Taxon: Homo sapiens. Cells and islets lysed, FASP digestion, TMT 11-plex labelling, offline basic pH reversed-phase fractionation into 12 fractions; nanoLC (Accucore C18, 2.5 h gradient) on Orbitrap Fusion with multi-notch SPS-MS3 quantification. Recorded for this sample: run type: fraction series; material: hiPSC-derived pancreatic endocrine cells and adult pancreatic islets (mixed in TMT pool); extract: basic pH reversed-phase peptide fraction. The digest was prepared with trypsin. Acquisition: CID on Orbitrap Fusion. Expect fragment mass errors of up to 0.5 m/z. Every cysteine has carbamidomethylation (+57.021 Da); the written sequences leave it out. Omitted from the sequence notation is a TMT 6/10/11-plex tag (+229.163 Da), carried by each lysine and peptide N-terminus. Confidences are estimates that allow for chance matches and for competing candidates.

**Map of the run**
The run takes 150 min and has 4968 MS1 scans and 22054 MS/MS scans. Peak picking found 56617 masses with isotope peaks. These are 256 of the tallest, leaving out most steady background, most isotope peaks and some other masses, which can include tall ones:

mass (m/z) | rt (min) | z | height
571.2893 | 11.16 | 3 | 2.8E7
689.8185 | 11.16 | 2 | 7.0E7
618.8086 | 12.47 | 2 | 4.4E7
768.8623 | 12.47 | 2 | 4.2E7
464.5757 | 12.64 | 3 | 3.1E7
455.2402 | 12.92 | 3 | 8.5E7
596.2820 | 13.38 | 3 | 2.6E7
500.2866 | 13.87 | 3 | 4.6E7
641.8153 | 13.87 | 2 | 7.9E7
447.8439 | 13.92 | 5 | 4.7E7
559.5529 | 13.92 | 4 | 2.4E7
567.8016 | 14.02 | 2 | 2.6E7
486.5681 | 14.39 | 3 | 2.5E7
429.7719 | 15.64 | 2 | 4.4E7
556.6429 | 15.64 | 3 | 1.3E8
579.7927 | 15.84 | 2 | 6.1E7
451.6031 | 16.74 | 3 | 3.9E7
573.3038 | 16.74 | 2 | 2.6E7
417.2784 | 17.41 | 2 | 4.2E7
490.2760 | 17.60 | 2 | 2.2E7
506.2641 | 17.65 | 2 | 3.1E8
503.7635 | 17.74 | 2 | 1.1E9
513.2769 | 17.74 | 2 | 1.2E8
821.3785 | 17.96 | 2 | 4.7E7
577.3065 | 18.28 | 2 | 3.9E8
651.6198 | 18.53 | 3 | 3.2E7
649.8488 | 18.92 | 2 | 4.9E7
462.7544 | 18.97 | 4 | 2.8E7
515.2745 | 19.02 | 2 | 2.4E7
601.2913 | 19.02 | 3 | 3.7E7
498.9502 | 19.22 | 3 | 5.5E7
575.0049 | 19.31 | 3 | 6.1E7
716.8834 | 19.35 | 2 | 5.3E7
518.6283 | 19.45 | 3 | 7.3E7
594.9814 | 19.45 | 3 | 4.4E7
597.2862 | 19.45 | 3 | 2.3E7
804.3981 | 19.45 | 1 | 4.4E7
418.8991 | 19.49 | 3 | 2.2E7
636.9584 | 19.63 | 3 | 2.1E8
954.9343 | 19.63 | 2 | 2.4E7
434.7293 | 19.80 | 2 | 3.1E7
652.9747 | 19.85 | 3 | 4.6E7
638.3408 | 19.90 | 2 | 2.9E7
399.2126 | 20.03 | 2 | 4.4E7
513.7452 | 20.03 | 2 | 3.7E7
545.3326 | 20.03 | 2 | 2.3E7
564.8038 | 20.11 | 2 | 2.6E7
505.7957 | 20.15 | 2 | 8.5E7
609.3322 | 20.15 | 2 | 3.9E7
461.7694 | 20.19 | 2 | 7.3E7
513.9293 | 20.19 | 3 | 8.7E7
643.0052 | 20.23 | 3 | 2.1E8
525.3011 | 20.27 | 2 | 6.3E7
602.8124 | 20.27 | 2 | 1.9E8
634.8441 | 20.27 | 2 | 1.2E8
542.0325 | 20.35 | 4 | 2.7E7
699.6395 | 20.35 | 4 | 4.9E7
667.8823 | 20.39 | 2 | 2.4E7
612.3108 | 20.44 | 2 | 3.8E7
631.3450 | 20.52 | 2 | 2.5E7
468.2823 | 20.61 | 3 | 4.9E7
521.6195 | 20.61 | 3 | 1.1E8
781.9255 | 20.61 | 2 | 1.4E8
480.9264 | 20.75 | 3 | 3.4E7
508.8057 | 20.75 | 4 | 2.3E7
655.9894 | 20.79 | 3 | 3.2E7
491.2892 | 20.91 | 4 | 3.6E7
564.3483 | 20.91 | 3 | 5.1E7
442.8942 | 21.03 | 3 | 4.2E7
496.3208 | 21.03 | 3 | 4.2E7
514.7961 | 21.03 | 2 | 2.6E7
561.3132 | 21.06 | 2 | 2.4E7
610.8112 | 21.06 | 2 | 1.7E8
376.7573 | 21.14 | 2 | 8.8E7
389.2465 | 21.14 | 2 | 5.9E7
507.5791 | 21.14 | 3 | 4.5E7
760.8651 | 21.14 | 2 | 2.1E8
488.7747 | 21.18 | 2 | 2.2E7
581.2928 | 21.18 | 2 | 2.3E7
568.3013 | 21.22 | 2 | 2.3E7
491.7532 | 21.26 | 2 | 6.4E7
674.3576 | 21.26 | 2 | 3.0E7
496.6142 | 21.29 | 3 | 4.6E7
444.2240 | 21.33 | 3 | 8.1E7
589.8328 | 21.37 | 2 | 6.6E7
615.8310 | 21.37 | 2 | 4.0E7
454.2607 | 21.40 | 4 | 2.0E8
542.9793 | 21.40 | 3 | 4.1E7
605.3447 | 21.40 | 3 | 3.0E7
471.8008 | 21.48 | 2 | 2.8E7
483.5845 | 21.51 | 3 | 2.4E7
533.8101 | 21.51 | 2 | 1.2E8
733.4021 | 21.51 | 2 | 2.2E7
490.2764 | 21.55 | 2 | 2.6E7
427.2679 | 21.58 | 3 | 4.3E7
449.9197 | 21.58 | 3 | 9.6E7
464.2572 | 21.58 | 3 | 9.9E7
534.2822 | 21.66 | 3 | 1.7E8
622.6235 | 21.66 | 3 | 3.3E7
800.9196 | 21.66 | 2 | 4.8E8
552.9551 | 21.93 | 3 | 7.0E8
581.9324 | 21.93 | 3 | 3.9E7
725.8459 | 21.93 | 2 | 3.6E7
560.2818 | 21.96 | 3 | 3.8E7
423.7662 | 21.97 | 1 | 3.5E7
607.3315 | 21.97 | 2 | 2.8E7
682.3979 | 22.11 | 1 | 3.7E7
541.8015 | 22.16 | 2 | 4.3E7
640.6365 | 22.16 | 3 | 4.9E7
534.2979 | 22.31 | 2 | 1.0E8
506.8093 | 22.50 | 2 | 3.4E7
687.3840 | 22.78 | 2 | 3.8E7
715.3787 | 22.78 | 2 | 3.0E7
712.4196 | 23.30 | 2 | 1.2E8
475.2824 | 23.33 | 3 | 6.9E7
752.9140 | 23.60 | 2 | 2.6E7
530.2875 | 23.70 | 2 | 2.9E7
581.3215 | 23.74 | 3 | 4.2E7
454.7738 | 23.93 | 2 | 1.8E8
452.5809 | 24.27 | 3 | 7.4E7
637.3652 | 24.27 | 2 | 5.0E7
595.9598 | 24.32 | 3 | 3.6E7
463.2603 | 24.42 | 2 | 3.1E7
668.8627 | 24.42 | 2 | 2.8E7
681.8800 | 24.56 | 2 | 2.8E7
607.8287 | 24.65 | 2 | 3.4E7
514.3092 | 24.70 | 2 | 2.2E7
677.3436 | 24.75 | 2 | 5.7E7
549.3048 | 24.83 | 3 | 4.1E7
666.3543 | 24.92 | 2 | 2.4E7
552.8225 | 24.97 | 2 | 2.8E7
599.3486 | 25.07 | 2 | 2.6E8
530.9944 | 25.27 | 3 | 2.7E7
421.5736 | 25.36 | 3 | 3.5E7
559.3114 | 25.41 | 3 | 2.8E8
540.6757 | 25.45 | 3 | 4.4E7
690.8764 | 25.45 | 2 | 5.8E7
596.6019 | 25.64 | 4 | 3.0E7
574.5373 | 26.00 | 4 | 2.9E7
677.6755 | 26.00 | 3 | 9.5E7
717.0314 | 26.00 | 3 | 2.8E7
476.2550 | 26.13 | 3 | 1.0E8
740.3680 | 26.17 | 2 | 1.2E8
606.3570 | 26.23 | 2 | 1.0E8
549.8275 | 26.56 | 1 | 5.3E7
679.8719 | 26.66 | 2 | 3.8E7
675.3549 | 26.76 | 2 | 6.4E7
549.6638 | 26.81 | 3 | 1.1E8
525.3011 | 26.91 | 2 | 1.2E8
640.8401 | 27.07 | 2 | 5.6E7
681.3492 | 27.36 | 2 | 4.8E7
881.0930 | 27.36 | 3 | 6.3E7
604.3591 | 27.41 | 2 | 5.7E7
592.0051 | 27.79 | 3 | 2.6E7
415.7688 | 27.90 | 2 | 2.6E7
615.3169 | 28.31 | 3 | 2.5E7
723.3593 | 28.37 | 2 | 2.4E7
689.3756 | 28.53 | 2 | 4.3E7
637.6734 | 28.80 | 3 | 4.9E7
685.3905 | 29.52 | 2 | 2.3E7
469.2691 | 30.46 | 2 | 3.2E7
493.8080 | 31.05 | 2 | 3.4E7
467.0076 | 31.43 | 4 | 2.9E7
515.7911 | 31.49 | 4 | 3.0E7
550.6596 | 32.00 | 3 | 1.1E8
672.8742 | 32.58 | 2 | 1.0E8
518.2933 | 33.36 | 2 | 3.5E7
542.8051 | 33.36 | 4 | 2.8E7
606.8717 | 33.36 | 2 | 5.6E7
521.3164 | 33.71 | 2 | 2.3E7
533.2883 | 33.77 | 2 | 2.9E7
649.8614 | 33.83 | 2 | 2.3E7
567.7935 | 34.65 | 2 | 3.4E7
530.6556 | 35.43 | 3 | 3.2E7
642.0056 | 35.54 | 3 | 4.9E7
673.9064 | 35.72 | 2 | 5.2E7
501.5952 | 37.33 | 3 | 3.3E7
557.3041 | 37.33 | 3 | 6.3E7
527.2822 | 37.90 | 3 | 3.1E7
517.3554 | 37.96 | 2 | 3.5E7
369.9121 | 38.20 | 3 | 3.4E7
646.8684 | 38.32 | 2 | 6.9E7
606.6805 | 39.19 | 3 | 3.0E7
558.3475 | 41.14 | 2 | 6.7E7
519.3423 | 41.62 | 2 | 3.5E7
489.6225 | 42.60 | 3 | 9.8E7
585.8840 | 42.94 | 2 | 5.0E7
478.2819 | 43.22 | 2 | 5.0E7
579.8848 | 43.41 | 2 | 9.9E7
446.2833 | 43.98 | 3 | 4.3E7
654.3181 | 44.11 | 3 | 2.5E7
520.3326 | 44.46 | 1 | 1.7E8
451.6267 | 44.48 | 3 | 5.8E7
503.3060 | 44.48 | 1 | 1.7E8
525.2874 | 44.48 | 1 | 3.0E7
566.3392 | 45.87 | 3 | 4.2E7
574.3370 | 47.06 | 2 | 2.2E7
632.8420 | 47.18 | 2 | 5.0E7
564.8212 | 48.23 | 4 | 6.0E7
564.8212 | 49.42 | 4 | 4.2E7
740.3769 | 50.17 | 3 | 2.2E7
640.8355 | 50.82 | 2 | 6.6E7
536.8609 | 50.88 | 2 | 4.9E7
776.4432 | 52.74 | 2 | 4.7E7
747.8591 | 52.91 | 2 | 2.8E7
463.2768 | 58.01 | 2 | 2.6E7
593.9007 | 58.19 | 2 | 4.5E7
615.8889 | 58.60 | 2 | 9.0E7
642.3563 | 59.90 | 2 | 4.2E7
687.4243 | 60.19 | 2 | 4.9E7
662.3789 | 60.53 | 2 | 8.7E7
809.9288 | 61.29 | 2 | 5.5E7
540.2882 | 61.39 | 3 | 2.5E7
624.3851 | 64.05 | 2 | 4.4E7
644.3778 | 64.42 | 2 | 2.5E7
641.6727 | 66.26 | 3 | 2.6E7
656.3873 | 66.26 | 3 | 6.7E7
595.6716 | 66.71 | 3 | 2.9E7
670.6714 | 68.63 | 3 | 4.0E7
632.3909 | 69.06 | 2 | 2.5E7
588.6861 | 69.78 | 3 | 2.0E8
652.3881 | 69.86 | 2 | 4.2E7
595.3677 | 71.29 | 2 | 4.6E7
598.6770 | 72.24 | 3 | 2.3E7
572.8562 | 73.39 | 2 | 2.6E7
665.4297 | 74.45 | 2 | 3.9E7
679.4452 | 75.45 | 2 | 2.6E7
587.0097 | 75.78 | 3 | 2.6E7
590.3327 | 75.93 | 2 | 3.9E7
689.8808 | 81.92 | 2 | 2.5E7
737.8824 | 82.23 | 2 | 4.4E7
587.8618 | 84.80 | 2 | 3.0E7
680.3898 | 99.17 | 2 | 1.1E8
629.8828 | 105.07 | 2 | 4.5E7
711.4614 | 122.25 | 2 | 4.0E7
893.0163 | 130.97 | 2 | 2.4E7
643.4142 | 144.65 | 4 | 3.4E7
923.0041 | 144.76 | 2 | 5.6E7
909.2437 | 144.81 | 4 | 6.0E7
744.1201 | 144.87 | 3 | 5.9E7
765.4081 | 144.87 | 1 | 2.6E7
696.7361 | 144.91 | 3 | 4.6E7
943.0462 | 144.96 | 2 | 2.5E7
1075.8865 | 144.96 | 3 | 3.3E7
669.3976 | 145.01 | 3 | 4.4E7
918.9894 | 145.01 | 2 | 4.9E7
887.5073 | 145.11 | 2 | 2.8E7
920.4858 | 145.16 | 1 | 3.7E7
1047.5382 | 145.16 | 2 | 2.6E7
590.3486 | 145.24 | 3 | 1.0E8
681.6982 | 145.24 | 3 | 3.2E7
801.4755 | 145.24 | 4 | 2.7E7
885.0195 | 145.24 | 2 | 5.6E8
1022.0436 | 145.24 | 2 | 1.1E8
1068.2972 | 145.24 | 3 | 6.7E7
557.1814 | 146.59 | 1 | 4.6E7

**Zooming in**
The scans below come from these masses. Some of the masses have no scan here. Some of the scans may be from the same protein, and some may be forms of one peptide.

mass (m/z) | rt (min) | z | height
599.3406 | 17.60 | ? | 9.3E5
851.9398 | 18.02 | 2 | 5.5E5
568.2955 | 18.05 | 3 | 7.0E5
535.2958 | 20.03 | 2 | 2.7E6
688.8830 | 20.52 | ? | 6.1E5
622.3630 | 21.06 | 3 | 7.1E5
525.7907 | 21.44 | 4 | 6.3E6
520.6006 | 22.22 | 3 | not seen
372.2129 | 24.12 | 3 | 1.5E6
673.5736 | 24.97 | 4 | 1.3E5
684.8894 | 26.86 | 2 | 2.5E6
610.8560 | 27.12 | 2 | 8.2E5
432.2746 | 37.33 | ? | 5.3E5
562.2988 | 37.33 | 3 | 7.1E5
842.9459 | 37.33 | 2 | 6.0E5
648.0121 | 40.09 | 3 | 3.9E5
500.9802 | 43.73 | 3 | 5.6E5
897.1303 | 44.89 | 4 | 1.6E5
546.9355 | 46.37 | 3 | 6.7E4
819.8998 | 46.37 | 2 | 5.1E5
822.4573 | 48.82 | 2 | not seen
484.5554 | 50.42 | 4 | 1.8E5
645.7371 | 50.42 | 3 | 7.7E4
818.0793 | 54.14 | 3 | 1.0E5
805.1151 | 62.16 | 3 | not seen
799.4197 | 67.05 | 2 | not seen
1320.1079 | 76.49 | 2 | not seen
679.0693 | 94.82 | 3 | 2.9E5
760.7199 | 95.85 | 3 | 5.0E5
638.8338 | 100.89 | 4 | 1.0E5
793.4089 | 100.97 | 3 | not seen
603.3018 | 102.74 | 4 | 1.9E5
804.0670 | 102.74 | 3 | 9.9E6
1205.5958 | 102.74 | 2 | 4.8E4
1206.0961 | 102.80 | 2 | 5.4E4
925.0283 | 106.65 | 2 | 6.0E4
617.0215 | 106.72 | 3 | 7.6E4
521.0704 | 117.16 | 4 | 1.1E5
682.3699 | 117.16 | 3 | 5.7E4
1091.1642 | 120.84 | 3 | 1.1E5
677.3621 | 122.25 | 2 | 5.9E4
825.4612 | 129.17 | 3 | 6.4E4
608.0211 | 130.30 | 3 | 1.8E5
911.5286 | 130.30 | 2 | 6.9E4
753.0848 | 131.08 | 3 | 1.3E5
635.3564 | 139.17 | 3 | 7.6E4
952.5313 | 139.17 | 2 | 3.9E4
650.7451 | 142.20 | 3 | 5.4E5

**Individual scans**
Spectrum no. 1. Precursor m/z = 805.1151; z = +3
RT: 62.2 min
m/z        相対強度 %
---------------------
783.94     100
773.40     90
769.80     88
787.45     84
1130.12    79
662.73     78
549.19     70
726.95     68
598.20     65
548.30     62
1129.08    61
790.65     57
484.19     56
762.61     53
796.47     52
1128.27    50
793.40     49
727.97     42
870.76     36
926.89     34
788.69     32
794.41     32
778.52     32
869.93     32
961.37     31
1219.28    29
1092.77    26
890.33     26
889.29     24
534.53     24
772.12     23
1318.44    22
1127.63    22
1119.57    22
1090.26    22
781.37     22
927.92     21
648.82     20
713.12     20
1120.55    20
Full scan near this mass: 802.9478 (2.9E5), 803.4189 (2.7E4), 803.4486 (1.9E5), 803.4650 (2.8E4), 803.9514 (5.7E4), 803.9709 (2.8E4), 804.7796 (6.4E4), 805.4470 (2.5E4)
Peak identities:
m/z 889.29: y8
m/z 548.30: b5++
m/z 598.20: b6++
m/z 726.95: b8++
m/z 762.61: b9++
m/z 869.93: b11++
m/z 926.89: b12++
m/z 713.12: b15+++
m/z 1119.57: b16++
Candidates: {"NKQHEVEEATNILTATR at M+1": "98%"}
From: Arf-GAP with coiled-coil, ANK repeat and PH domain-containing protein 2 (ACAP2, Q15057)

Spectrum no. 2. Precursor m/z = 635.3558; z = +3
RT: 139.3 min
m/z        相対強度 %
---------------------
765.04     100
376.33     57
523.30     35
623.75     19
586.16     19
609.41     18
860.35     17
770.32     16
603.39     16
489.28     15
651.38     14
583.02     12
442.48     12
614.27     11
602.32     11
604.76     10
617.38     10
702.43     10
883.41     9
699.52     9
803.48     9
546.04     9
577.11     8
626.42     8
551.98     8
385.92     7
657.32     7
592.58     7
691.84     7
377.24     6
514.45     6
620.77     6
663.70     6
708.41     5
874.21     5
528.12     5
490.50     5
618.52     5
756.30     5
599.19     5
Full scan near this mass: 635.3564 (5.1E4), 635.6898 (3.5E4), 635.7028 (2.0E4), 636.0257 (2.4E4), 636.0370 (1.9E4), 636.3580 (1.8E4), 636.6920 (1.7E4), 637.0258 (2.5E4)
Peak identities:
m/z 376.33: y1
m/z 489.28: y2
m/z 603.39: y3
m/z 657.32: b4
m/z 770.32: b5
m/z 883.41: b6
m/z 442.48: b6++
m/z 651.38: b10++
m/z 708.41: b11++
m/z 765.04: b12++
m/z 699.52: b11-H2O++
m/z 586.16: b9++ or y3-NH3
m/z 377.24: y1 isotope
Candidates: {"AENLLLDGDMNIK": "99%"}
From: Serine/threonine-protein kinase MARK1 (MARK1, Q9P0L2)

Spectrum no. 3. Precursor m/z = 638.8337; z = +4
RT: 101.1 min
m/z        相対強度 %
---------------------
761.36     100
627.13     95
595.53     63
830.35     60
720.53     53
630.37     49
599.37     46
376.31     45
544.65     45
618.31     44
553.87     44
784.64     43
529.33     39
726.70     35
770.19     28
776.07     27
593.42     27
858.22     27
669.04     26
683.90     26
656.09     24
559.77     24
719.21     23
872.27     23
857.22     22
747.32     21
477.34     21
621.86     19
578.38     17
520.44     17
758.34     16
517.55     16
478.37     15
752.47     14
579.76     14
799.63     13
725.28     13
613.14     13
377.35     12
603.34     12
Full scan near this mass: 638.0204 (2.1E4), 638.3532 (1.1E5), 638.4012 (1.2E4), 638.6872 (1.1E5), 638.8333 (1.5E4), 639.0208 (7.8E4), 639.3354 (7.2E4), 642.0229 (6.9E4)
Peak identities:
m/z 376.31: y1
m/z 618.31: y3
m/z 747.32: y4
m/z 720.53: y10++
m/z 784.64: y11++
m/z 758.34: b6
m/z 872.27: b8
m/z 761.36: b14++
m/z 830.35: b15++
m/z 752.47: b14-H2O++
m/z 377.35: y1 isotope
Candidates: {"LAASGEGGLQELSGHFENQK with a sodium ion in place of a proton (+21.982 Da) (unlocalised)": "90%"}
From: Drebrin (DBN1, Q16643)

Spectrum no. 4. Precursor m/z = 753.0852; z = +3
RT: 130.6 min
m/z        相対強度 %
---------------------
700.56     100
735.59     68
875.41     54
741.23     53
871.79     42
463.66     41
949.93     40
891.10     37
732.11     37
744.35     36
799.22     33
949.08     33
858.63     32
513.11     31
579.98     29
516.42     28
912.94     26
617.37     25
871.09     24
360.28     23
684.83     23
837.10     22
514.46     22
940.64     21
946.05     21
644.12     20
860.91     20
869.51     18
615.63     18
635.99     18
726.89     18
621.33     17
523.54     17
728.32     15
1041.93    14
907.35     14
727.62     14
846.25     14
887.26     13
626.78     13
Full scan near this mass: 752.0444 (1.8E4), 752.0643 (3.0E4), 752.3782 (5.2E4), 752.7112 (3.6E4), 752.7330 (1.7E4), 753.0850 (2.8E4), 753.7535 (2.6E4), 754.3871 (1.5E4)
Peak identities:
m/z 360.28: y3
m/z 516.42: y5
m/z 617.37: y6
m/z 858.63: y8
m/z 523.54: b8++
m/z 579.98: b9++
m/z 644.12: b10++
m/z 700.56: b11++
m/z 871.79: b14++
m/z 949.93: b16++
m/z 869.51: b6-H2O
m/z 891.10: b15-H2O++
m/z 940.64: b16-H2O++
Candidates: {"SELEAQTGLQILQTGVGQR": "90%"}
From: Receptor-type tyrosine-protein phosphatase-like N (PTPRN, Q16849)

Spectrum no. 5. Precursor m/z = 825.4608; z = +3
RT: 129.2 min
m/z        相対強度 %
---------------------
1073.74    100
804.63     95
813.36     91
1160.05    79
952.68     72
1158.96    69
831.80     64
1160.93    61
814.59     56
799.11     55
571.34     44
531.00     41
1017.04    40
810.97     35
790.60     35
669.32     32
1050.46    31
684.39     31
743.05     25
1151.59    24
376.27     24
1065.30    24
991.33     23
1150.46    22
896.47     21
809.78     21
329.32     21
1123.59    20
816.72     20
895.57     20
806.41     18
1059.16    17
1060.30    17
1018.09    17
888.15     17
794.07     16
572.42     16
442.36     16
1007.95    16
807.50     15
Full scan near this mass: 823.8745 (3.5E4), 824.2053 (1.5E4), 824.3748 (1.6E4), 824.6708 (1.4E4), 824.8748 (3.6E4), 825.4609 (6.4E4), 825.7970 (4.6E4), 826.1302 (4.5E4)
Peak identities:
m/z 376.27: y1
m/z 531.00: y7++
m/z 669.32: y9++
m/z 831.80: y12++
m/z 952.68: y14++
m/z 1017.04: y15++
m/z 1073.74: y16++
m/z 329.32: b1
m/z 442.36: b2
m/z 571.34: b3
m/z 684.39: b4
m/z 813.36: b5
m/z 794.07: b12++
m/z 1050.46: b16++
m/z 1007.95: y15-H2O++
m/z 572.42: b3 isotope
Candidates: {"VLELEPNNFEATNELRK": "99%"}
From: RNA polymerase II-associated protein 3 (RPAP3, Q9H6T3)

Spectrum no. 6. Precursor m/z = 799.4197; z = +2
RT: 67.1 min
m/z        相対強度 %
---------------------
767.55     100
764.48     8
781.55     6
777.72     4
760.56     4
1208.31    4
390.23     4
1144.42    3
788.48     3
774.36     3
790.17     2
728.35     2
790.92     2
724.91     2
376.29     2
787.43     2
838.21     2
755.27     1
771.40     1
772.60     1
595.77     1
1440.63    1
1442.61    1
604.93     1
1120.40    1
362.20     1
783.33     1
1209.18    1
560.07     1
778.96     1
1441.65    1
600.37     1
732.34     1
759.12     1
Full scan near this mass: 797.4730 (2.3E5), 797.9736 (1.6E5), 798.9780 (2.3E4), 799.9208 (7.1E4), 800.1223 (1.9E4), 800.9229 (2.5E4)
Peak identities:
m/z 376.29: y1
m/z 390.23: b1
m/z 760.56: b4
Candidates: {"CPICPM(ox)AFK": "90%"}
From: Zinc finger protein 687 (ZNF687, Q8N1G0) (or a close relative)

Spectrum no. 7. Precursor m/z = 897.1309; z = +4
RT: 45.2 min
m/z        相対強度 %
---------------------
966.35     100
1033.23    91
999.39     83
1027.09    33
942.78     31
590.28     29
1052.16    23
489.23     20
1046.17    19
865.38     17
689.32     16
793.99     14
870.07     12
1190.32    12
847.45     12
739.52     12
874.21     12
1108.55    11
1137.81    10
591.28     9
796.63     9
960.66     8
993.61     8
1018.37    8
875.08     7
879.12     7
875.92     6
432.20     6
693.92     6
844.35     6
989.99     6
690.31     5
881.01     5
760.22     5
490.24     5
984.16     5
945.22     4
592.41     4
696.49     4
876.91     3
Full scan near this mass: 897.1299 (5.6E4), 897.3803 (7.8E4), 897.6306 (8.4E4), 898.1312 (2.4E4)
Peak identities:
m/z 432.20: y3
m/z 489.23: y4
m/z 590.28: y5
m/z 689.32: y6
m/z 760.22: y7
m/z 874.21: y8
m/z 693.92: b10++
m/z 1108.55: b16++
m/z 739.52: b16+++
m/z 1190.32: b17++
m/z 793.99: b17+++
m/z 847.45: b18+++
m/z 942.78: b21+++
m/z 966.35: b22+++
m/z 999.39: b23+++
m/z 1033.23: b24+++
m/z 1052.16: b25+++
m/z 1137.81: b27+++
m/z 490.24: y4 isotope
m/z 591.28: y5 isotope
m/z 690.31: y6 isotope
m/z 875.08: y8 isotope
Candidates: {"RQDSEDHSSDM(ox)FNYEEYCTANAVTGPCR at M+1": "98%"}
From: Kunitz-type protease inhibitor 2 (SPINT2, O43291)

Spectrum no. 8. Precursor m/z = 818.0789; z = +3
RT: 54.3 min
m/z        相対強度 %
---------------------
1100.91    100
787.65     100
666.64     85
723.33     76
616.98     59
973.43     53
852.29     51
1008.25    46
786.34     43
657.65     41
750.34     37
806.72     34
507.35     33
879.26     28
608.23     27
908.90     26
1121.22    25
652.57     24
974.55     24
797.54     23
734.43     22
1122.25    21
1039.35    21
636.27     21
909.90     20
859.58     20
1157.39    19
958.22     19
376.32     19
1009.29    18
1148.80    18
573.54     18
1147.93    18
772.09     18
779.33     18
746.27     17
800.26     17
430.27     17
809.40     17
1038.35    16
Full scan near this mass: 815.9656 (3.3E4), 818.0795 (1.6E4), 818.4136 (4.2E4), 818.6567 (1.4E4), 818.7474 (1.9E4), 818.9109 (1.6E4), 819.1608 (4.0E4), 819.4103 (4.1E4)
Peak identities:
m/z 376.32: y1
m/z 507.35: y2
m/z 636.27: y3
m/z 750.34: y4
m/z 879.26: y5
m/z 1008.25: y6
m/z 573.54: b8++
m/z 616.98: b9++
m/z 666.64: b10++
m/z 723.33: b11++
m/z 787.65: b12++
m/z 852.29: b13++
m/z 908.90: b14++
m/z 973.43: b15++
m/z 1039.35: b16++
m/z 1009.29: y6 isotope
Candidates: {"NRDVEMGNSVIEENEMK": "99%"}
From: Excitatory amino acid transporter 1 (SLC1A3, P43003)

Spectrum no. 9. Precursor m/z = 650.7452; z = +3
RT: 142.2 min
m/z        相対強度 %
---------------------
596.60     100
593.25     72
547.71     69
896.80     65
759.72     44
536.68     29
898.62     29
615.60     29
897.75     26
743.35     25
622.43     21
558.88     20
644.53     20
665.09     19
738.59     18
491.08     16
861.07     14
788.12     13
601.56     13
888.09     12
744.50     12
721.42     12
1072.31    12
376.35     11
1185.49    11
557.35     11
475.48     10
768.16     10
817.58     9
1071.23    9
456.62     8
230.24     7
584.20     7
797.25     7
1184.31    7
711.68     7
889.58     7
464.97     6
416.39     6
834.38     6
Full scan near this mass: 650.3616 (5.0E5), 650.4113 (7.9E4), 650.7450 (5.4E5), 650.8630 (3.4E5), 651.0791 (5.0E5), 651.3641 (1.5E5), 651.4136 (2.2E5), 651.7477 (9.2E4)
Peak identities:
m/z 376.35: y1
m/z 475.48: y2
m/z 622.43: y3
m/z 721.42: y4
m/z 834.38: y5
m/z 596.60: y6++
m/z 711.68: y8++
m/z 768.16: y9++
m/z 416.39: b2
m/z 644.53: b4
m/z 558.88: b6++
m/z 615.60: b7++
m/z 665.09: b8++
m/z 738.59: b9++
m/z 788.12: b10++
m/z 817.58: y10++ or y5-NH3
Candidates: {"SVLDDKLVFVK": "99%"}
From: Anoctamin-6 (ANO6, Q4KMQ2)

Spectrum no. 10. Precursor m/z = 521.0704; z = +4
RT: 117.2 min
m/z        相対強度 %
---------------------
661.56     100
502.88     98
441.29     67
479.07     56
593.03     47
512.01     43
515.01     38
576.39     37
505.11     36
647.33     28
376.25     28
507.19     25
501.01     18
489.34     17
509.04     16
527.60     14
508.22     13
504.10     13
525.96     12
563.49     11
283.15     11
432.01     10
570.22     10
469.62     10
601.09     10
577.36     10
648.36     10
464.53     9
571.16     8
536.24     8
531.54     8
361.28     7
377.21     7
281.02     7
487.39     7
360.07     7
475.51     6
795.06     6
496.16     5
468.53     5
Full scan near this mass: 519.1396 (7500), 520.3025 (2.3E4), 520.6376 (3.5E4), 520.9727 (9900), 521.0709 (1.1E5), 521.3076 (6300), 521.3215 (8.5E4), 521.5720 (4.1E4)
Peak identities: -
Candidates: unidentified

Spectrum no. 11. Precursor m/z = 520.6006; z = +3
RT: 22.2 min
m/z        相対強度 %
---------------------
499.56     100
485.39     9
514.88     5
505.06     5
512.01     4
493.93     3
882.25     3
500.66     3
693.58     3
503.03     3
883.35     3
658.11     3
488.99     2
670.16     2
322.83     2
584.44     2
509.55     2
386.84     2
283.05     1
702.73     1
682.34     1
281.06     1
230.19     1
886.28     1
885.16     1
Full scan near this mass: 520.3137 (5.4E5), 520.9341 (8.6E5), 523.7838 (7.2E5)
Peak identities:
m/z 503.03: b6++
m/z 658.11: b8++
m/z 693.58: b9++
m/z 493.93: b6-H2O++
Candidates: {"REEM(ox)VNYFAR": "90%"}
From: N-alpha-acetyltransferase 35, NatC auxiliary subunit (NAA35, Q5VZE5)

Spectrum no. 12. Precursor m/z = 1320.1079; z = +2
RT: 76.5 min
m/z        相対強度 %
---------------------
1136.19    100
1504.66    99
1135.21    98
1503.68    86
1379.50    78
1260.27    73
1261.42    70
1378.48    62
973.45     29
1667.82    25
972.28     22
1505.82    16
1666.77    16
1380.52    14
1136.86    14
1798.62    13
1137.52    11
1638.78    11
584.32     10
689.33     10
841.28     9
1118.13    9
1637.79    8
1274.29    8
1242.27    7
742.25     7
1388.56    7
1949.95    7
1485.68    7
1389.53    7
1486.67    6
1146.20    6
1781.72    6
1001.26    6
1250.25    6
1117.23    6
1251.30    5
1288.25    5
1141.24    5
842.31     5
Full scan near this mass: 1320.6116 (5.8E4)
Peak identities:
m/z 689.33: y5
m/z 972.28: y8
m/z 1135.21: y9
m/z 1250.25: y10
m/z 1378.48: y12
m/z 1637.79: y15
m/z 1141.24: y21++
m/z 584.32: b4
m/z 742.25: b6
m/z 841.28: b7
m/z 1001.26: b8
m/z 1260.27: b11
m/z 1388.56: b13
m/z 1503.68: b14
m/z 1666.77: b15
m/z 1949.95: b18
m/z 1242.27: b11-H2O
m/z 1485.68: b14-H2O
m/z 973.45: a8
m/z 1638.78: a15
m/z 842.31: b7 isotope
m/z 1251.30: y10 isotope
m/z 1261.42: b11 isotope
m/z 1389.53: b13 isotope
m/z 1486.67: b14-H2O isotope
m/z 1504.66: b14 isotope
Candidates: {"GAPEGTVCGSDGADYPGECQLLR at M+1": "85%"}
From: Agrin (AGRN, O00468)

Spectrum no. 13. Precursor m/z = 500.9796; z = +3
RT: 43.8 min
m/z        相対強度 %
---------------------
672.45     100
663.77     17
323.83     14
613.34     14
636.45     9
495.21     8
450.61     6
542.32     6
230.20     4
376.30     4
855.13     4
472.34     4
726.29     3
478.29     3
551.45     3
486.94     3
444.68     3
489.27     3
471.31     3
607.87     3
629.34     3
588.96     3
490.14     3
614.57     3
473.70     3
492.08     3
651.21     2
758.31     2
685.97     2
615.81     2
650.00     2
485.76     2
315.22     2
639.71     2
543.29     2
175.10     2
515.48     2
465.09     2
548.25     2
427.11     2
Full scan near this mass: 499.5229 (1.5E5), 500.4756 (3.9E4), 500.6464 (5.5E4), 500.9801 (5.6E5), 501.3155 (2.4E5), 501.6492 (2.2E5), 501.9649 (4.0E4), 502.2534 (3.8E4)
Peak identities:
m/z 175.10: y1
m/z 323.83: y3++
m/z 444.68: y5++
m/z 551.45: y8++
m/z 607.87: y9++
m/z 471.31: b3
m/z 542.32: b4
m/z 613.34: b5
m/z 726.29: b6
m/z 663.77: b9++
m/z 629.34: y3-NH3
m/z 543.29: b4 isotope
Candidates: {"GLAAALENKR": "99%"}
From: Glutathione hydrolase 1 proenzyme (GGT1, P19440)

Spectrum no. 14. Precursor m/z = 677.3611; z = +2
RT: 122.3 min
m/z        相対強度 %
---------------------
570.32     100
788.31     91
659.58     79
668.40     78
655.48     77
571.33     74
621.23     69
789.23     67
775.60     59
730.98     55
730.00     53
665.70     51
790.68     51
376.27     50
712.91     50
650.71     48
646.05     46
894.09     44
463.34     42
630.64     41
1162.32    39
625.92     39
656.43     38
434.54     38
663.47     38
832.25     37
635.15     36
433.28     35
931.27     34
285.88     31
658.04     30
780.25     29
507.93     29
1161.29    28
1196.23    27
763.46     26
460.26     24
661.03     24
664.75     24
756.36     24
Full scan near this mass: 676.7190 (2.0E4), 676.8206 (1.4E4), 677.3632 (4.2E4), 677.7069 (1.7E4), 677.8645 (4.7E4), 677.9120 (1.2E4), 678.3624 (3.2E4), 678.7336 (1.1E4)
Peak identities:
m/z 460.26: b2
m/z 832.25: b4
m/z 668.40: prec-H2O++
Candidates: {"TEWWVTFR": "90%"}
From: ATPase SWSAP1 (SWSAP1, Q6NVH7)

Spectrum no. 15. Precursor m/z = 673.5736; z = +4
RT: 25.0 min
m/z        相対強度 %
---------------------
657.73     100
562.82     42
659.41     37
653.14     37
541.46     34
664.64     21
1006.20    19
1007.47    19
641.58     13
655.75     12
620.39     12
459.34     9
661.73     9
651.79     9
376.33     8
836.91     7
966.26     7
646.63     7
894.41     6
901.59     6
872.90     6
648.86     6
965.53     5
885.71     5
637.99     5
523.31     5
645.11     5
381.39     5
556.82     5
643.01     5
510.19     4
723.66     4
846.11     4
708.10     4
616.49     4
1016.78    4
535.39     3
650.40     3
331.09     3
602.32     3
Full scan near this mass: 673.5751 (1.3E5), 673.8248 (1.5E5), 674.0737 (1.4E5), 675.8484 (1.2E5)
Peak identities:
m/z 376.33: y1
m/z 523.31: y2
m/z 381.39: y4++
m/z 562.82: y11+++
m/z 620.39: y13+++
m/z 650.40: b9++
m/z 708.10: b10++
m/z 836.91: b12++
m/z 641.58: b9-H2O++
m/z 1007.47: b15-H2O++
m/z 459.34: a2
m/z 659.41: a4
Candidates: {"EQSIFGDHRDEEEETHM(ox)K": "99%"}
From: Drebrin (DBN1, Q16643)

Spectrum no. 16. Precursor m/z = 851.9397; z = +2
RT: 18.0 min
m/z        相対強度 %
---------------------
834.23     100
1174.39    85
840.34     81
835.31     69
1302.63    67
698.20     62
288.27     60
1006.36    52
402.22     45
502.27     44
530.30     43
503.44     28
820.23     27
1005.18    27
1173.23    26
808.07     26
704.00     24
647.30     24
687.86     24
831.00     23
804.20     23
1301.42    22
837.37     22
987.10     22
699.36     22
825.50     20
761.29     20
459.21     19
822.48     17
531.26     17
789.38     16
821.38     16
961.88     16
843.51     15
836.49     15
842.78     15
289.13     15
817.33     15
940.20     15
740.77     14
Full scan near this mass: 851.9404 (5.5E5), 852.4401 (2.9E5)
Peak identities:
m/z 1005.18: y11
m/z 1173.23: y13
m/z 1301.42: y15
m/z 402.22: b2
m/z 459.21: b3
m/z 530.30: b4
m/z 698.20: b6
m/z 804.20: y9-NH3
m/z 842.78: prec-H2O++
m/z 531.26: b4 isotope
m/z 699.36: b6 isotope
Candidates: {"GDGAPAPSGPPPPGSGR": "90%"}
From: Receptor expression-enhancing protein 1 (REEP1, Q9H902)

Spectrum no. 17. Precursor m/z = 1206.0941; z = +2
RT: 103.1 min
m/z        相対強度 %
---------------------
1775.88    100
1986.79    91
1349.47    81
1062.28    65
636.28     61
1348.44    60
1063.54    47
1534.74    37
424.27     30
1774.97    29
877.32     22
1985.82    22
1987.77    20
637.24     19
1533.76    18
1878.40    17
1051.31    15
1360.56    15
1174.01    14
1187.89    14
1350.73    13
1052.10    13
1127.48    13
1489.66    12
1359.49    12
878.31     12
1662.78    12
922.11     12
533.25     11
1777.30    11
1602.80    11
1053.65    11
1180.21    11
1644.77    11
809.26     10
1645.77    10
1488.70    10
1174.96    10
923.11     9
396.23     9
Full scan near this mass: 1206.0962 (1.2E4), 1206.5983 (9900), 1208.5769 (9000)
Peak identities:
m/z 533.25: y5
m/z 809.26: y7
m/z 1051.31: y9
m/z 1180.21: y10
m/z 1348.44: y12
m/z 1534.74: y14
m/z 1662.78: y15
m/z 1775.88: y16
m/z 424.27: b2
m/z 636.28: b4
m/z 877.32: b6
m/z 1063.54: b8
m/z 1360.56: b11
m/z 1489.66: b12
m/z 1602.80: b13
m/z 1644.77: y15-H2O
m/z 396.23: a2
m/z 637.24: b4 isotope
m/z 878.31: b6 isotope
m/z 1645.77: y15-H2O isotope
Candidates: {"GHPDLQGQ(deam)PAEEIFESVGDR": "50%", "GHPDLQ(deam)GQPAEEIFESVGDR": "30%", "GHPDLQGQPAEEIFESVGDR at M+1": "5%"}
A deamidated peptide is hard to tell from a heavier isotope of the unmodified one.
From: Protein ERGIC-53 (LMAN1, P49257)

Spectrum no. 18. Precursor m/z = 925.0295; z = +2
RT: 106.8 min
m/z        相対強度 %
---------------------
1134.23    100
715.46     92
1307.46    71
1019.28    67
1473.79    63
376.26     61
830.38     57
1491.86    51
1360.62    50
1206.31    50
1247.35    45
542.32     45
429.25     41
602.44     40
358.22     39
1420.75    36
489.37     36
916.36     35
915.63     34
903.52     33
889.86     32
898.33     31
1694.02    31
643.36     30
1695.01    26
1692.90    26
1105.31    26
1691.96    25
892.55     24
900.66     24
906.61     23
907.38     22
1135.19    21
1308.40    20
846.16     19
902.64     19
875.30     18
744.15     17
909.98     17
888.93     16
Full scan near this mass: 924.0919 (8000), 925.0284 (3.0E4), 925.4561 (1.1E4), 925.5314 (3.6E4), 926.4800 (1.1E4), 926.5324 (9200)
Peak identities:
m/z 376.26: y1
m/z 489.37: y2
m/z 602.44: y3
m/z 715.46: y4
m/z 830.38: y5
m/z 1420.75: y10
m/z 1491.86: y11
m/z 358.22: b1
m/z 429.25: b2
m/z 542.32: b3
m/z 643.36: b4
m/z 1360.62: b10
m/z 1473.79: b11
m/z 916.36: prec-H2O++
Candidates: {"QALTTCDDILIK": "99%"}
From: Kinesin-like protein KIF20A (KIF20A, O95235)

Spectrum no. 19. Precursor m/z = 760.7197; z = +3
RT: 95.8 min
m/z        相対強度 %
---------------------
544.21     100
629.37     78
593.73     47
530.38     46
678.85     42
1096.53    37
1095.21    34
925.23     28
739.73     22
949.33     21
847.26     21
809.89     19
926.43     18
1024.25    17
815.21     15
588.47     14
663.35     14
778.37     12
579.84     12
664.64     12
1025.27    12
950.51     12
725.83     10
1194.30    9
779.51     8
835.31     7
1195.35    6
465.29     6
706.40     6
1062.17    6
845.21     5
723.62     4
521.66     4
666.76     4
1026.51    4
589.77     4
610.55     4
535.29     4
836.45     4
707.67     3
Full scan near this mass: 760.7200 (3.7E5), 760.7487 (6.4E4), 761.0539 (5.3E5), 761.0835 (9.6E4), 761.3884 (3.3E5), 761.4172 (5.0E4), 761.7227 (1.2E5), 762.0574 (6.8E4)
Peak identities:
m/z 663.35: y6
m/z 778.37: y7
m/z 925.23: y8
m/z 1024.25: y9
m/z 1095.21: y10
m/z 1194.30: y11
m/z 706.40: b4
m/z 835.31: b5
m/z 949.33: b7
m/z 544.21: b8++
m/z 593.73: b9++
m/z 678.85: b11++
m/z 809.89: b13++
m/z 779.51: y7 isotope
m/z 836.45: b5 isotope
m/z 950.51: b7 isotope
m/z 1025.27: y9 isotope
m/z 1195.35: y11 isotope
Candidates: {"FLSEEGGHVAVFDATNTTR": "99%"}
From: 6-phosphofructo-2-kinase/fructose-2,6-bisphosphatase 4 (PFKFB4, Q16877)

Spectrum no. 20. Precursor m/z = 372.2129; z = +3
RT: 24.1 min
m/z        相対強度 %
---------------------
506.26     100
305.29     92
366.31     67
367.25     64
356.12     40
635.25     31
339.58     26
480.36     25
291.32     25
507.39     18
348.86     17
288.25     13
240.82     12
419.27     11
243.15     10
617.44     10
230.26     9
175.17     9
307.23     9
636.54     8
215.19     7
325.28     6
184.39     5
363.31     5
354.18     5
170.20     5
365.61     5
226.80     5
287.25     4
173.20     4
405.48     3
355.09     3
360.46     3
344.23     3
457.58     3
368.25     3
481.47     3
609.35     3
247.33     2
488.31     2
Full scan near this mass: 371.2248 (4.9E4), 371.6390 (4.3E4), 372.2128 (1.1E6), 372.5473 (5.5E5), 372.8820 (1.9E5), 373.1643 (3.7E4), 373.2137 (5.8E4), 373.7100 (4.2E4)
Peak identities:
m/z 175.17: y1
m/z 288.25: y2
m/z 419.27: y3
m/z 506.26: y4
m/z 635.25: y5
m/z 480.36: b2
m/z 240.82: b2++
m/z 609.35: b3
m/z 305.29: b3++
m/z 348.86: b4++
m/z 488.31: y4-H2O
m/z 366.31: prec-H2O+++
m/z 481.47: b2 isotope
m/z 507.39: y4 isotope
Candidates: {"HIESMIR": "80%", "HLESMLR": "20%"}
Mass alone cannot separate the I and L versions.
From: DNA replication licensing factor MCM2 (MCM2, P49736) (or a close relative)

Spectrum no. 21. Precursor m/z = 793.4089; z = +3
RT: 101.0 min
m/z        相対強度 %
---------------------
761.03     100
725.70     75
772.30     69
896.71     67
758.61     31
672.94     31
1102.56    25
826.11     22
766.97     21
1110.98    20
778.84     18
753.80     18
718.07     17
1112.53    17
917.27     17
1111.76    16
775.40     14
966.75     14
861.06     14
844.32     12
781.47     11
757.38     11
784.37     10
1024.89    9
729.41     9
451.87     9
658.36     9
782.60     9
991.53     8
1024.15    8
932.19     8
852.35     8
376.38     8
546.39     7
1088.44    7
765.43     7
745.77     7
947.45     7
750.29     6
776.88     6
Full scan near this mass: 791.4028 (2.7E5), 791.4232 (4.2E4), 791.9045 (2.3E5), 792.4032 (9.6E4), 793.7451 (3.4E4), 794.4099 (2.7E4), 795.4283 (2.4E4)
Peak identities:
m/z 546.39: y4
m/z 451.87: y7++
m/z 861.06: y15++
m/z 1024.89: y18++
m/z 658.36: b4
m/z 991.53: b7
m/z 1102.56: b18++
m/z 765.43: b13-H2O++
m/z 917.27: b15++ or y16++
Candidates: {"TTLLEGFAGVEEAREQNER": "90%"}
From: Nuclear pore complex protein Nup214 (NUP214, P35658)

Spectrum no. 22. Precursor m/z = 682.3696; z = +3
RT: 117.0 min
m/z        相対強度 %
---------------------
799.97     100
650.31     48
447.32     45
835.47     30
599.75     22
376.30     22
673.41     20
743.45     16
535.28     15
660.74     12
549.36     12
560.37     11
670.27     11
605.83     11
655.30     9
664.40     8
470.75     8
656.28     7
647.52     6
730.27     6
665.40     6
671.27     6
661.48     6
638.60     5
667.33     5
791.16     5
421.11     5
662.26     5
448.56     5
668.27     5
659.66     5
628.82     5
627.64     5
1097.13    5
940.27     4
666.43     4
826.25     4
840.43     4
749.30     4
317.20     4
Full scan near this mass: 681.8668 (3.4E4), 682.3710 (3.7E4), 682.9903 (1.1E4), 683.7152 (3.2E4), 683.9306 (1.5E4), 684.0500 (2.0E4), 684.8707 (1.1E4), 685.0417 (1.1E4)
Peak identities:
m/z 376.30: y1
m/z 447.32: y2
m/z 560.37: y3
m/z 835.47: y5
m/z 317.20: b1
m/z 549.36: b9++
m/z 605.83: b10++
m/z 743.45: b12++
m/z 799.97: b13++
m/z 670.27: b11-H2O++ or y4-H2O
Candidates: {"SPPDSPTDALM(ox)QLAK": "99%"}
From: Isoform 2 of Talin-1 (TLN1, Q9Y490-2)

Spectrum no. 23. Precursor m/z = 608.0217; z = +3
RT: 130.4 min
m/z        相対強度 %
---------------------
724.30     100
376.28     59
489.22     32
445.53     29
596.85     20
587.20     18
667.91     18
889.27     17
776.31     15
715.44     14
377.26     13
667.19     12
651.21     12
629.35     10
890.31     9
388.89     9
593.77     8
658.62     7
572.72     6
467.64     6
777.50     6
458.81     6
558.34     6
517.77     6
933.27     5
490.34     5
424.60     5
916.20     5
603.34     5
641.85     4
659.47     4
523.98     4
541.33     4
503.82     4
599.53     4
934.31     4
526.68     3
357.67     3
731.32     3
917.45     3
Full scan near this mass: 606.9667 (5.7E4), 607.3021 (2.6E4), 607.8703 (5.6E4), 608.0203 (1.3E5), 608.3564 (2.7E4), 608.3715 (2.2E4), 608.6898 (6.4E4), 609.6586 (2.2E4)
Peak identities:
m/z 376.28: y1
m/z 489.22: y2
m/z 603.34: y3
m/z 731.32: y4
m/z 933.27: y6
m/z 629.35: b4
m/z 776.31: b5
m/z 388.89: b5++
m/z 889.27: b6
m/z 445.53: b6++
m/z 667.19: b10++
m/z 724.30: b11++
m/z 377.26: y1 isotope
m/z 490.34: y2 isotope
m/z 777.50: b5 isotope
m/z 890.31: b6 isotope
m/z 934.31: y6 isotope
Candidates: {"SLAQFISDQNIK": "99%"}
From: 6-phosphofructo-2-kinase/fructose-2,6-bisphosphatase 4 (PFKFB4, Q16877)

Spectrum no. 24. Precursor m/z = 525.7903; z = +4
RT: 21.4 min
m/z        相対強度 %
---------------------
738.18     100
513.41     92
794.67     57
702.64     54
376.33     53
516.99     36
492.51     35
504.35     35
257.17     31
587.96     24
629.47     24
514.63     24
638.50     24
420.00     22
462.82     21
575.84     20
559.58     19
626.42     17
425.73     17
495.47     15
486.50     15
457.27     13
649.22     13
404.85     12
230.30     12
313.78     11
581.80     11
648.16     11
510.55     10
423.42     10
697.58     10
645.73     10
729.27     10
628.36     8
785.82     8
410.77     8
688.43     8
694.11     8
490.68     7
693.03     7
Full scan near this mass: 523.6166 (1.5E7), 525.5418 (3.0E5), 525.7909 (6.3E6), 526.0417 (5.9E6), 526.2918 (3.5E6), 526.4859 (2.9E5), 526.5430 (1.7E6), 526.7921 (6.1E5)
Peak identities:
m/z 376.33: y1
m/z 513.41: y2
m/z 257.17: y2++
m/z 626.42: y3
m/z 313.78: y3++
m/z 697.58: y4
m/z 492.51: y7++
m/z 628.36: y10++
m/z 693.03: y11++
m/z 423.42: b5++
m/z 495.47: b7++
m/z 559.58: b8++
m/z 587.96: b9++
m/z 638.50: b10++
m/z 702.64: b11++
m/z 738.18: b12++
m/z 794.67: b13++
m/z 575.84: b14+++
m/z 486.50: b7-H2O++
m/z 629.47: b10-H2O++
m/z 688.43: a4
Candidates: {"RGCLEGSQGTQALHK": "99%"}
From: Nuclear receptor 2C2-associated protein (NR2C2AP, Q86WQ0)

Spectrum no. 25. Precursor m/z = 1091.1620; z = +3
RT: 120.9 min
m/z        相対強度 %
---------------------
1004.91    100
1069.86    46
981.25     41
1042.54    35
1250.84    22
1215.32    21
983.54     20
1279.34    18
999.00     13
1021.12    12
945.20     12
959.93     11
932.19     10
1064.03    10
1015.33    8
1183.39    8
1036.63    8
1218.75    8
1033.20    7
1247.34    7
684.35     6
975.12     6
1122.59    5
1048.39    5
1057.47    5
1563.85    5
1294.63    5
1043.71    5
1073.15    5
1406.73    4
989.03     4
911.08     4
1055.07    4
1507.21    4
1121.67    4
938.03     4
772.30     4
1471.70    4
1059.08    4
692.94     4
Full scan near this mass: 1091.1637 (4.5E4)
Peak identities:
m/z 772.30: y8
m/z 1294.63: y25++
m/z 684.35: b4
m/z 692.94: b10++
m/z 989.03: b16++
m/z 1057.47: b17++
m/z 1215.32: b20++
m/z 1250.84: b21++
m/z 1279.34: b22++
m/z 1406.73: b25++
m/z 981.25: b26+++
m/z 1004.91: b27+++
m/z 1042.54: b28+++
m/z 932.19: b25-H2O+++
m/z 999.00: b27-H2O+++
Candidates: {"IEPDMM(ox)GVEHGFETASHEGEAGPSAEALQ": "50%", "IEPDM(ox)MGVEHGFETASHEGEAGPSAEALQ": "40%"}
The site of the modification is ambiguous.
From: Nucleus accumbens-associated protein 1 (NACC1, Q96RE7)

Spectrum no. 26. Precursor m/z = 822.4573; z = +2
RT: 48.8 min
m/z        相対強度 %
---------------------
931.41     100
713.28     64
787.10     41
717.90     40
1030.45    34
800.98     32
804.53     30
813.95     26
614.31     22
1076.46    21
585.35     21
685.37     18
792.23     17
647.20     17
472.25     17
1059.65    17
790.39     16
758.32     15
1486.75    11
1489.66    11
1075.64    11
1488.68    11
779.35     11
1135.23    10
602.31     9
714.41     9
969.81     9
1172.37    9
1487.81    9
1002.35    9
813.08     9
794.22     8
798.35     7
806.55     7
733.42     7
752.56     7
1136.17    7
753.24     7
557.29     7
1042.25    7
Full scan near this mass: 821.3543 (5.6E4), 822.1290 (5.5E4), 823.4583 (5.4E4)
Peak identities:
m/z 614.31: y6
m/z 931.41: y9
m/z 1059.65: y10
m/z 472.25: b3
m/z 585.35: b4
m/z 713.28: b5
m/z 1030.45: b8
m/z 557.29: a4
m/z 685.37: a5
m/z 714.41: b5 isotope
Candidates: {"GGQLQPGYPALASR": "90%"}
From: Stromelysin-3 (MMP11, P24347)

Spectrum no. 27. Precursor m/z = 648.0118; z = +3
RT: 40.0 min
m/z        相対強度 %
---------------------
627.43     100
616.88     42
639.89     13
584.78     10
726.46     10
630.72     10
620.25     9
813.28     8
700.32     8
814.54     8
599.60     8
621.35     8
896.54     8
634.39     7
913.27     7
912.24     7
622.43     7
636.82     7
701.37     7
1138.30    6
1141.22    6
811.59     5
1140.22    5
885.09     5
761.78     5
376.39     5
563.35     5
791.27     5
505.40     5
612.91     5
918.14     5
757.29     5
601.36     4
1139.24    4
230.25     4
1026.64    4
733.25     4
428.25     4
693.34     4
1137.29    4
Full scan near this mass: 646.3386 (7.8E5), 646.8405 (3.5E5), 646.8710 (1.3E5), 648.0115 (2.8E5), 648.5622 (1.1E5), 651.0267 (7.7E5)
Peak identities:
m/z 620.25: y5
m/z 757.29: y6
m/z 601.36: b3
m/z 700.32: b4
m/z 813.28: b5
m/z 912.24: b6
m/z 584.78: b8-H2O++ or b8-NH3++
Candidates: {"QENVLVICHQAVM(ox)R": "90%"}
From: 6-phosphofructo-2-kinase/fructose-2,6-bisphosphatase 4 (PFKFB4, Q16877) (or a close relative)

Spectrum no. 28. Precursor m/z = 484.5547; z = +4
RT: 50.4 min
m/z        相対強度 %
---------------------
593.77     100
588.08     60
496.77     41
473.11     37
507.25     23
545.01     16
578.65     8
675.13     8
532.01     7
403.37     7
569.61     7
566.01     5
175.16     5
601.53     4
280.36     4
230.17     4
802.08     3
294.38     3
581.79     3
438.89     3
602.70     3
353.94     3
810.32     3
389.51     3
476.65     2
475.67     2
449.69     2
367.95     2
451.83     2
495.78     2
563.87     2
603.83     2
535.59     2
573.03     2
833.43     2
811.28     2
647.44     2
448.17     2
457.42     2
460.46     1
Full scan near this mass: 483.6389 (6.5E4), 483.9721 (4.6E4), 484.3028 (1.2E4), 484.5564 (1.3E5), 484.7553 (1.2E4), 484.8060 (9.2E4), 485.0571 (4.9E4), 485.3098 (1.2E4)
Peak identities:
m/z 175.16: y1
m/z 473.11: y6++
m/z 566.01: y8++
m/z 601.53: y9++
m/z 675.13: y10++
m/z 294.38: b1++
m/z 367.95: b2++
m/z 403.37: b3++
m/z 438.89: b4++
m/z 496.77: b5++
m/z 532.01: b6++
m/z 507.25: b8+++
m/z 545.01: b9+++
m/z 588.08: b10+++
Candidates: {"KFAADAVKLER": "99%"}
From: Transaldolase (TALDO1, P37837)

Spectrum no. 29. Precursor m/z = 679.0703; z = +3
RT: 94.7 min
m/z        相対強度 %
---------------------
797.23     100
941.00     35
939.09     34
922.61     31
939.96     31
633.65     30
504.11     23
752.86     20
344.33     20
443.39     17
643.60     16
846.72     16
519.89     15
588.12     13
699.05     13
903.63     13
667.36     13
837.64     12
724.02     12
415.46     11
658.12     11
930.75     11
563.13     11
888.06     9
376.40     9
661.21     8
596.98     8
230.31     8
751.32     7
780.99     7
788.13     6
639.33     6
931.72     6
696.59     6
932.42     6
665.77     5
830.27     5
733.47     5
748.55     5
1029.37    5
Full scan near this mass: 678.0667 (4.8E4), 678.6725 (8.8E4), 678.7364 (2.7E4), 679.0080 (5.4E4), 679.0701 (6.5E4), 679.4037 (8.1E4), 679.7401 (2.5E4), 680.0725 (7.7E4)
Peak identities:
m/z 376.40: y1
m/z 733.47: y2
m/z 504.11: y4++
m/z 596.98: y6++
m/z 699.05: y8++
m/z 748.55: y9++
m/z 797.23: y10++
m/z 846.72: y11++
m/z 344.33: b1
m/z 443.39: b2
m/z 639.33: b4
m/z 696.59: b5
m/z 588.12: y6-H2O++
m/z 788.13: y10-H2O++
m/z 837.64: y11-H2O++
m/z 415.46: a2
Candidates: {"NVPVGFGESWKK": "99%"}
From: Uracil-DNA glycosylase (UNG, P13051)

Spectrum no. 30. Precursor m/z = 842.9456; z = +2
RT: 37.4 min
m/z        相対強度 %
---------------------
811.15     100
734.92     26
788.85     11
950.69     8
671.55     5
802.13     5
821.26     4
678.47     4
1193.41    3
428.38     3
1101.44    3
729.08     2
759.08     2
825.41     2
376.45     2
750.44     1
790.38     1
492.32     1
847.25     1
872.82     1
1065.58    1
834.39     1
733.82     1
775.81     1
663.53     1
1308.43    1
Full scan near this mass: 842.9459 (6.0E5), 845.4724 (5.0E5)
Peak identities:
m/z 663.53: y4
m/z 950.69: y7
Candidates: {"M(ox)DQDSLSSSLK": "99%"}
From: Squalene synthase (FDFT1, P37268)

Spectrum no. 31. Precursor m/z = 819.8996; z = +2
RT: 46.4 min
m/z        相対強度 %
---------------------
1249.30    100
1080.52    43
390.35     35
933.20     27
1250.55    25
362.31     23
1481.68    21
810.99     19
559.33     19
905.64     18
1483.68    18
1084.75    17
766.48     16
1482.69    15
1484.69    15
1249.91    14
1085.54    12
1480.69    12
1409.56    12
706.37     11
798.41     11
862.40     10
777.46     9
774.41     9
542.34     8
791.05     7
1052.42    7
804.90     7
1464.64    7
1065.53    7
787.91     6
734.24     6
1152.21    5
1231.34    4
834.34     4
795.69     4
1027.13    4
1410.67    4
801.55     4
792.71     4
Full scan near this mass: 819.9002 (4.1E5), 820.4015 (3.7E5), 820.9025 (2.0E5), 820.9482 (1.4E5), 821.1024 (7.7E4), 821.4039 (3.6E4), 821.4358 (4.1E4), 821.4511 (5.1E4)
Peak identities:
m/z 559.33: y5
m/z 777.46: y7
m/z 905.64: y9
m/z 1065.53: y10
m/z 1249.30: y12
m/z 390.35: b1
m/z 734.24: b4
m/z 862.40: b6
m/z 933.20: b7
m/z 1080.52: b8
m/z 1464.64: b12
m/z 542.34: y5-NH3
m/z 362.31: a1
m/z 834.34: a6
m/z 1052.42: a8
m/z 706.37: y6 or a4
m/z 810.99: prec-H2O++
Candidates: {"CPSCGAAFPSSLR": "99%"}
From: Zinc finger protein 574 (ZNF574, Q6ZN55)

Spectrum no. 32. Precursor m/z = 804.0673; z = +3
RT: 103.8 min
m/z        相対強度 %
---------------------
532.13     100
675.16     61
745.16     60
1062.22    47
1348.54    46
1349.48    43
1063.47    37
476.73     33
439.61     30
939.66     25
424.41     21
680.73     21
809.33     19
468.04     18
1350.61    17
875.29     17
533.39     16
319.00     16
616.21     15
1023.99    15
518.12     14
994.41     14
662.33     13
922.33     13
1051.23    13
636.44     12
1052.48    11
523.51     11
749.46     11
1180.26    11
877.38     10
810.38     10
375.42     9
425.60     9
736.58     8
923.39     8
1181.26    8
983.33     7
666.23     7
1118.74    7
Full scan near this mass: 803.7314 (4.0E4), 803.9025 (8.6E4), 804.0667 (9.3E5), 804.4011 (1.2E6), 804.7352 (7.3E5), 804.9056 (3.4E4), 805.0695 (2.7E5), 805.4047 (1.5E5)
Peak identities:
m/z 533.39: y5
m/z 662.33: y6
m/z 809.33: y7
m/z 922.33: y8
m/z 1051.23: y9
m/z 1180.26: y10
m/z 1348.54: y12
m/z 675.16: y12++
m/z 994.41: y18++
m/z 424.41: b2
m/z 636.44: b4
m/z 319.00: b4++
m/z 749.46: b5
m/z 375.42: b5++
m/z 877.38: b6
m/z 439.61: b6++
m/z 468.04: b7++
m/z 532.13: b8++
m/z 616.21: b10++
m/z 680.73: b11++
m/z 745.16: b12++
m/z 875.29: b14++
m/z 939.66: b15++
m/z 983.33: b16++
m/z 1118.74: b19++
m/z 1023.99: b17-NH3++ or b17-H2O++
m/z 1052.48: b18-NH3++ or b18-H2O++
m/z 1062.22: y19++ or b8
m/z 810.38: y7 isotope
m/z 923.39: y8 isotope
m/z 1181.26: y10 isotope
m/z 1349.48: y12 isotope
Candidates: {"GHPDLQGQPAEEIFESVGDR": "99%"}
From: Protein ERGIC-53 (LMAN1, P49257)

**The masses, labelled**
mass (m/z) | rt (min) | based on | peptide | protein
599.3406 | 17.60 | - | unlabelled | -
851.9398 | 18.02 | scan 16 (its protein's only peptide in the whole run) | GDGAPAPSGPPPPGSGR | REEP1 (rests on one peptide)
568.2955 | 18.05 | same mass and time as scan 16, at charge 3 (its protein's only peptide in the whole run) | GDGAPAPSGPPPPGSGR | REEP1 (rests on one peptide)
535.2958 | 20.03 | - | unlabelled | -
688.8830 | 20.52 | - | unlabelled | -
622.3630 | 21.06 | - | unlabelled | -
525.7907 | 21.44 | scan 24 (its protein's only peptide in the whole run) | RGCLEGSQGTQALHK | NR2C2AP (rests on one peptide)
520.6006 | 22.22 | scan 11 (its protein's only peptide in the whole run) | REEM(ox)VNYFAR | NAA35 (rests on one peptide)
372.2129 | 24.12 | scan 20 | HIESMIR (I or L uncertain) | MCM2 (or a close relative)
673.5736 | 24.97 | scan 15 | EQSIFGDHRDEEEETHM(ox)K | DBN1
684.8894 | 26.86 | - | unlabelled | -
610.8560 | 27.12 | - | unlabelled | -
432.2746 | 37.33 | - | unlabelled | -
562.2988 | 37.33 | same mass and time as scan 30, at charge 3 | M(ox)DQDSLSSSLK | FDFT1
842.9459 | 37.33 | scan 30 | M(ox)DQDSLSSSLK | FDFT1
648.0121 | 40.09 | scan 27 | QENVLVICHQAVM(ox)R | PFKFB4 (or a close relative)
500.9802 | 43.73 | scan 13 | GLAAALENKR | GGT1
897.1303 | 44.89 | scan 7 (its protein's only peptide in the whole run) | RQDSEDHSSDM(ox)FNYEEYCTANAVTGPCR at M+1 | SPINT2 (rests on one peptide)
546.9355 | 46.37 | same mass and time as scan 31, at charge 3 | CPSCGAAFPSSLR | ZNF574
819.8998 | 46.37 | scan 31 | CPSCGAAFPSSLR | ZNF574
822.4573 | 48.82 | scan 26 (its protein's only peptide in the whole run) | GGQLQPGYPALASR | MMP11 (rests on one peptide)
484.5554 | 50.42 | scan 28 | KFAADAVKLER | TALDO1
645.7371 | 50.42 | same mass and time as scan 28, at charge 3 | KFAADAVKLER | TALDO1
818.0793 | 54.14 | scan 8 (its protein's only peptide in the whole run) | NRDVEMGNSVIEENEMK | SLC1A3 (rests on one peptide)
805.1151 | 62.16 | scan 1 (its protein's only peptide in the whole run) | NKQHEVEEATNILTATR at M+1 | ACAP2 (rests on one peptide)
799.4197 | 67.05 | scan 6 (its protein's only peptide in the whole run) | CPICPM(ox)AFK | ZNF687 (or a close relative) (rests on one peptide)
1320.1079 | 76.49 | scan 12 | GAPEGTVCGSDGADYPGECQLLR at M+1 | AGRN
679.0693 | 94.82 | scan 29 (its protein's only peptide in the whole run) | NVPVGFGESWKK | UNG (rests on one peptide)
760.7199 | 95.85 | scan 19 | FLSEEGGHVAVFDATNTTR | PFKFB4
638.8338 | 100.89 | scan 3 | LAASGEGGLQELSGHFENQK, carrying a sodium ion in place of a proton (+21.982 Da) at an undetermined site | DBN1
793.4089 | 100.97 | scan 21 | TTLLEGFAGVEEAREQNER | NUP214
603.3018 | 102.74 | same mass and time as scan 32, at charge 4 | GHPDLQGQPAEEIFESVGDR | LMAN1
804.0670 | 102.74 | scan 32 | GHPDLQGQPAEEIFESVGDR | LMAN1
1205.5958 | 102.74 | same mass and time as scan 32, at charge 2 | GHPDLQGQPAEEIFESVGDR | LMAN1
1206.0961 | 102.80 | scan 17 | GHPDLQGQ(deam)PAEEIFESVGDR (uncertain) | LMAN1
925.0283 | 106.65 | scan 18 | QALTTCDDILIK | KIF20A
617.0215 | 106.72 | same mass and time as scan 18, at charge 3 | QALTTCDDILIK | KIF20A
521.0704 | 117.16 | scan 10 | unlabelled | -
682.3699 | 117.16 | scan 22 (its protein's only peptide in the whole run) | SPPDSPTDALM(ox)QLAK | TLN1 (rests on one peptide)
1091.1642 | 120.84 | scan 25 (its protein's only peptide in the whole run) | IEPDMM(ox)GVEHGFETASHEGEAGPSAEALQ (site uncertain) | NACC1 (rests on one peptide)
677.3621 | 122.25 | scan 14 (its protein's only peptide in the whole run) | TEWWVTFR | SWSAP1 (rests on one peptide)
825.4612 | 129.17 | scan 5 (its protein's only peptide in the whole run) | VLELEPNNFEATNELRK | RPAP3 (rests on one peptide)
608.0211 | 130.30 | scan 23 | SLAQFISDQNIK | PFKFB4
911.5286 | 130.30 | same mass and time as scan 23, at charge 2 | SLAQFISDQNIK | PFKFB4
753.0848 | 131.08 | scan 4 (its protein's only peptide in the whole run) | SELEAQTGLQILQTGVGQR | PTPRN (rests on one peptide)
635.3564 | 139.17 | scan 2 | AENLLLDGDMNIK | MARK1
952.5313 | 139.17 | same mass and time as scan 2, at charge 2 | AENLLLDGDMNIK | MARK1
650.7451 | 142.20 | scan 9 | SVLDDKLVFVK | ANO6

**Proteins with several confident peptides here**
- Scans 3 and 15: 2 peptides of Drebrin (DBN1, Q16643). These scans cover residues 43-62 and 253-270 of its 649 residues.
- Scans 19, 23 and 27: 3 peptides of 6-phosphofructo-2-kinase/fructose-2,6-bisphosphatase 4 (PFKFB4, Q16877). These scans cover residues 117-135, 284-295 and 383-396 of its 469 residues. 1 of the peptides could also come from a close relative.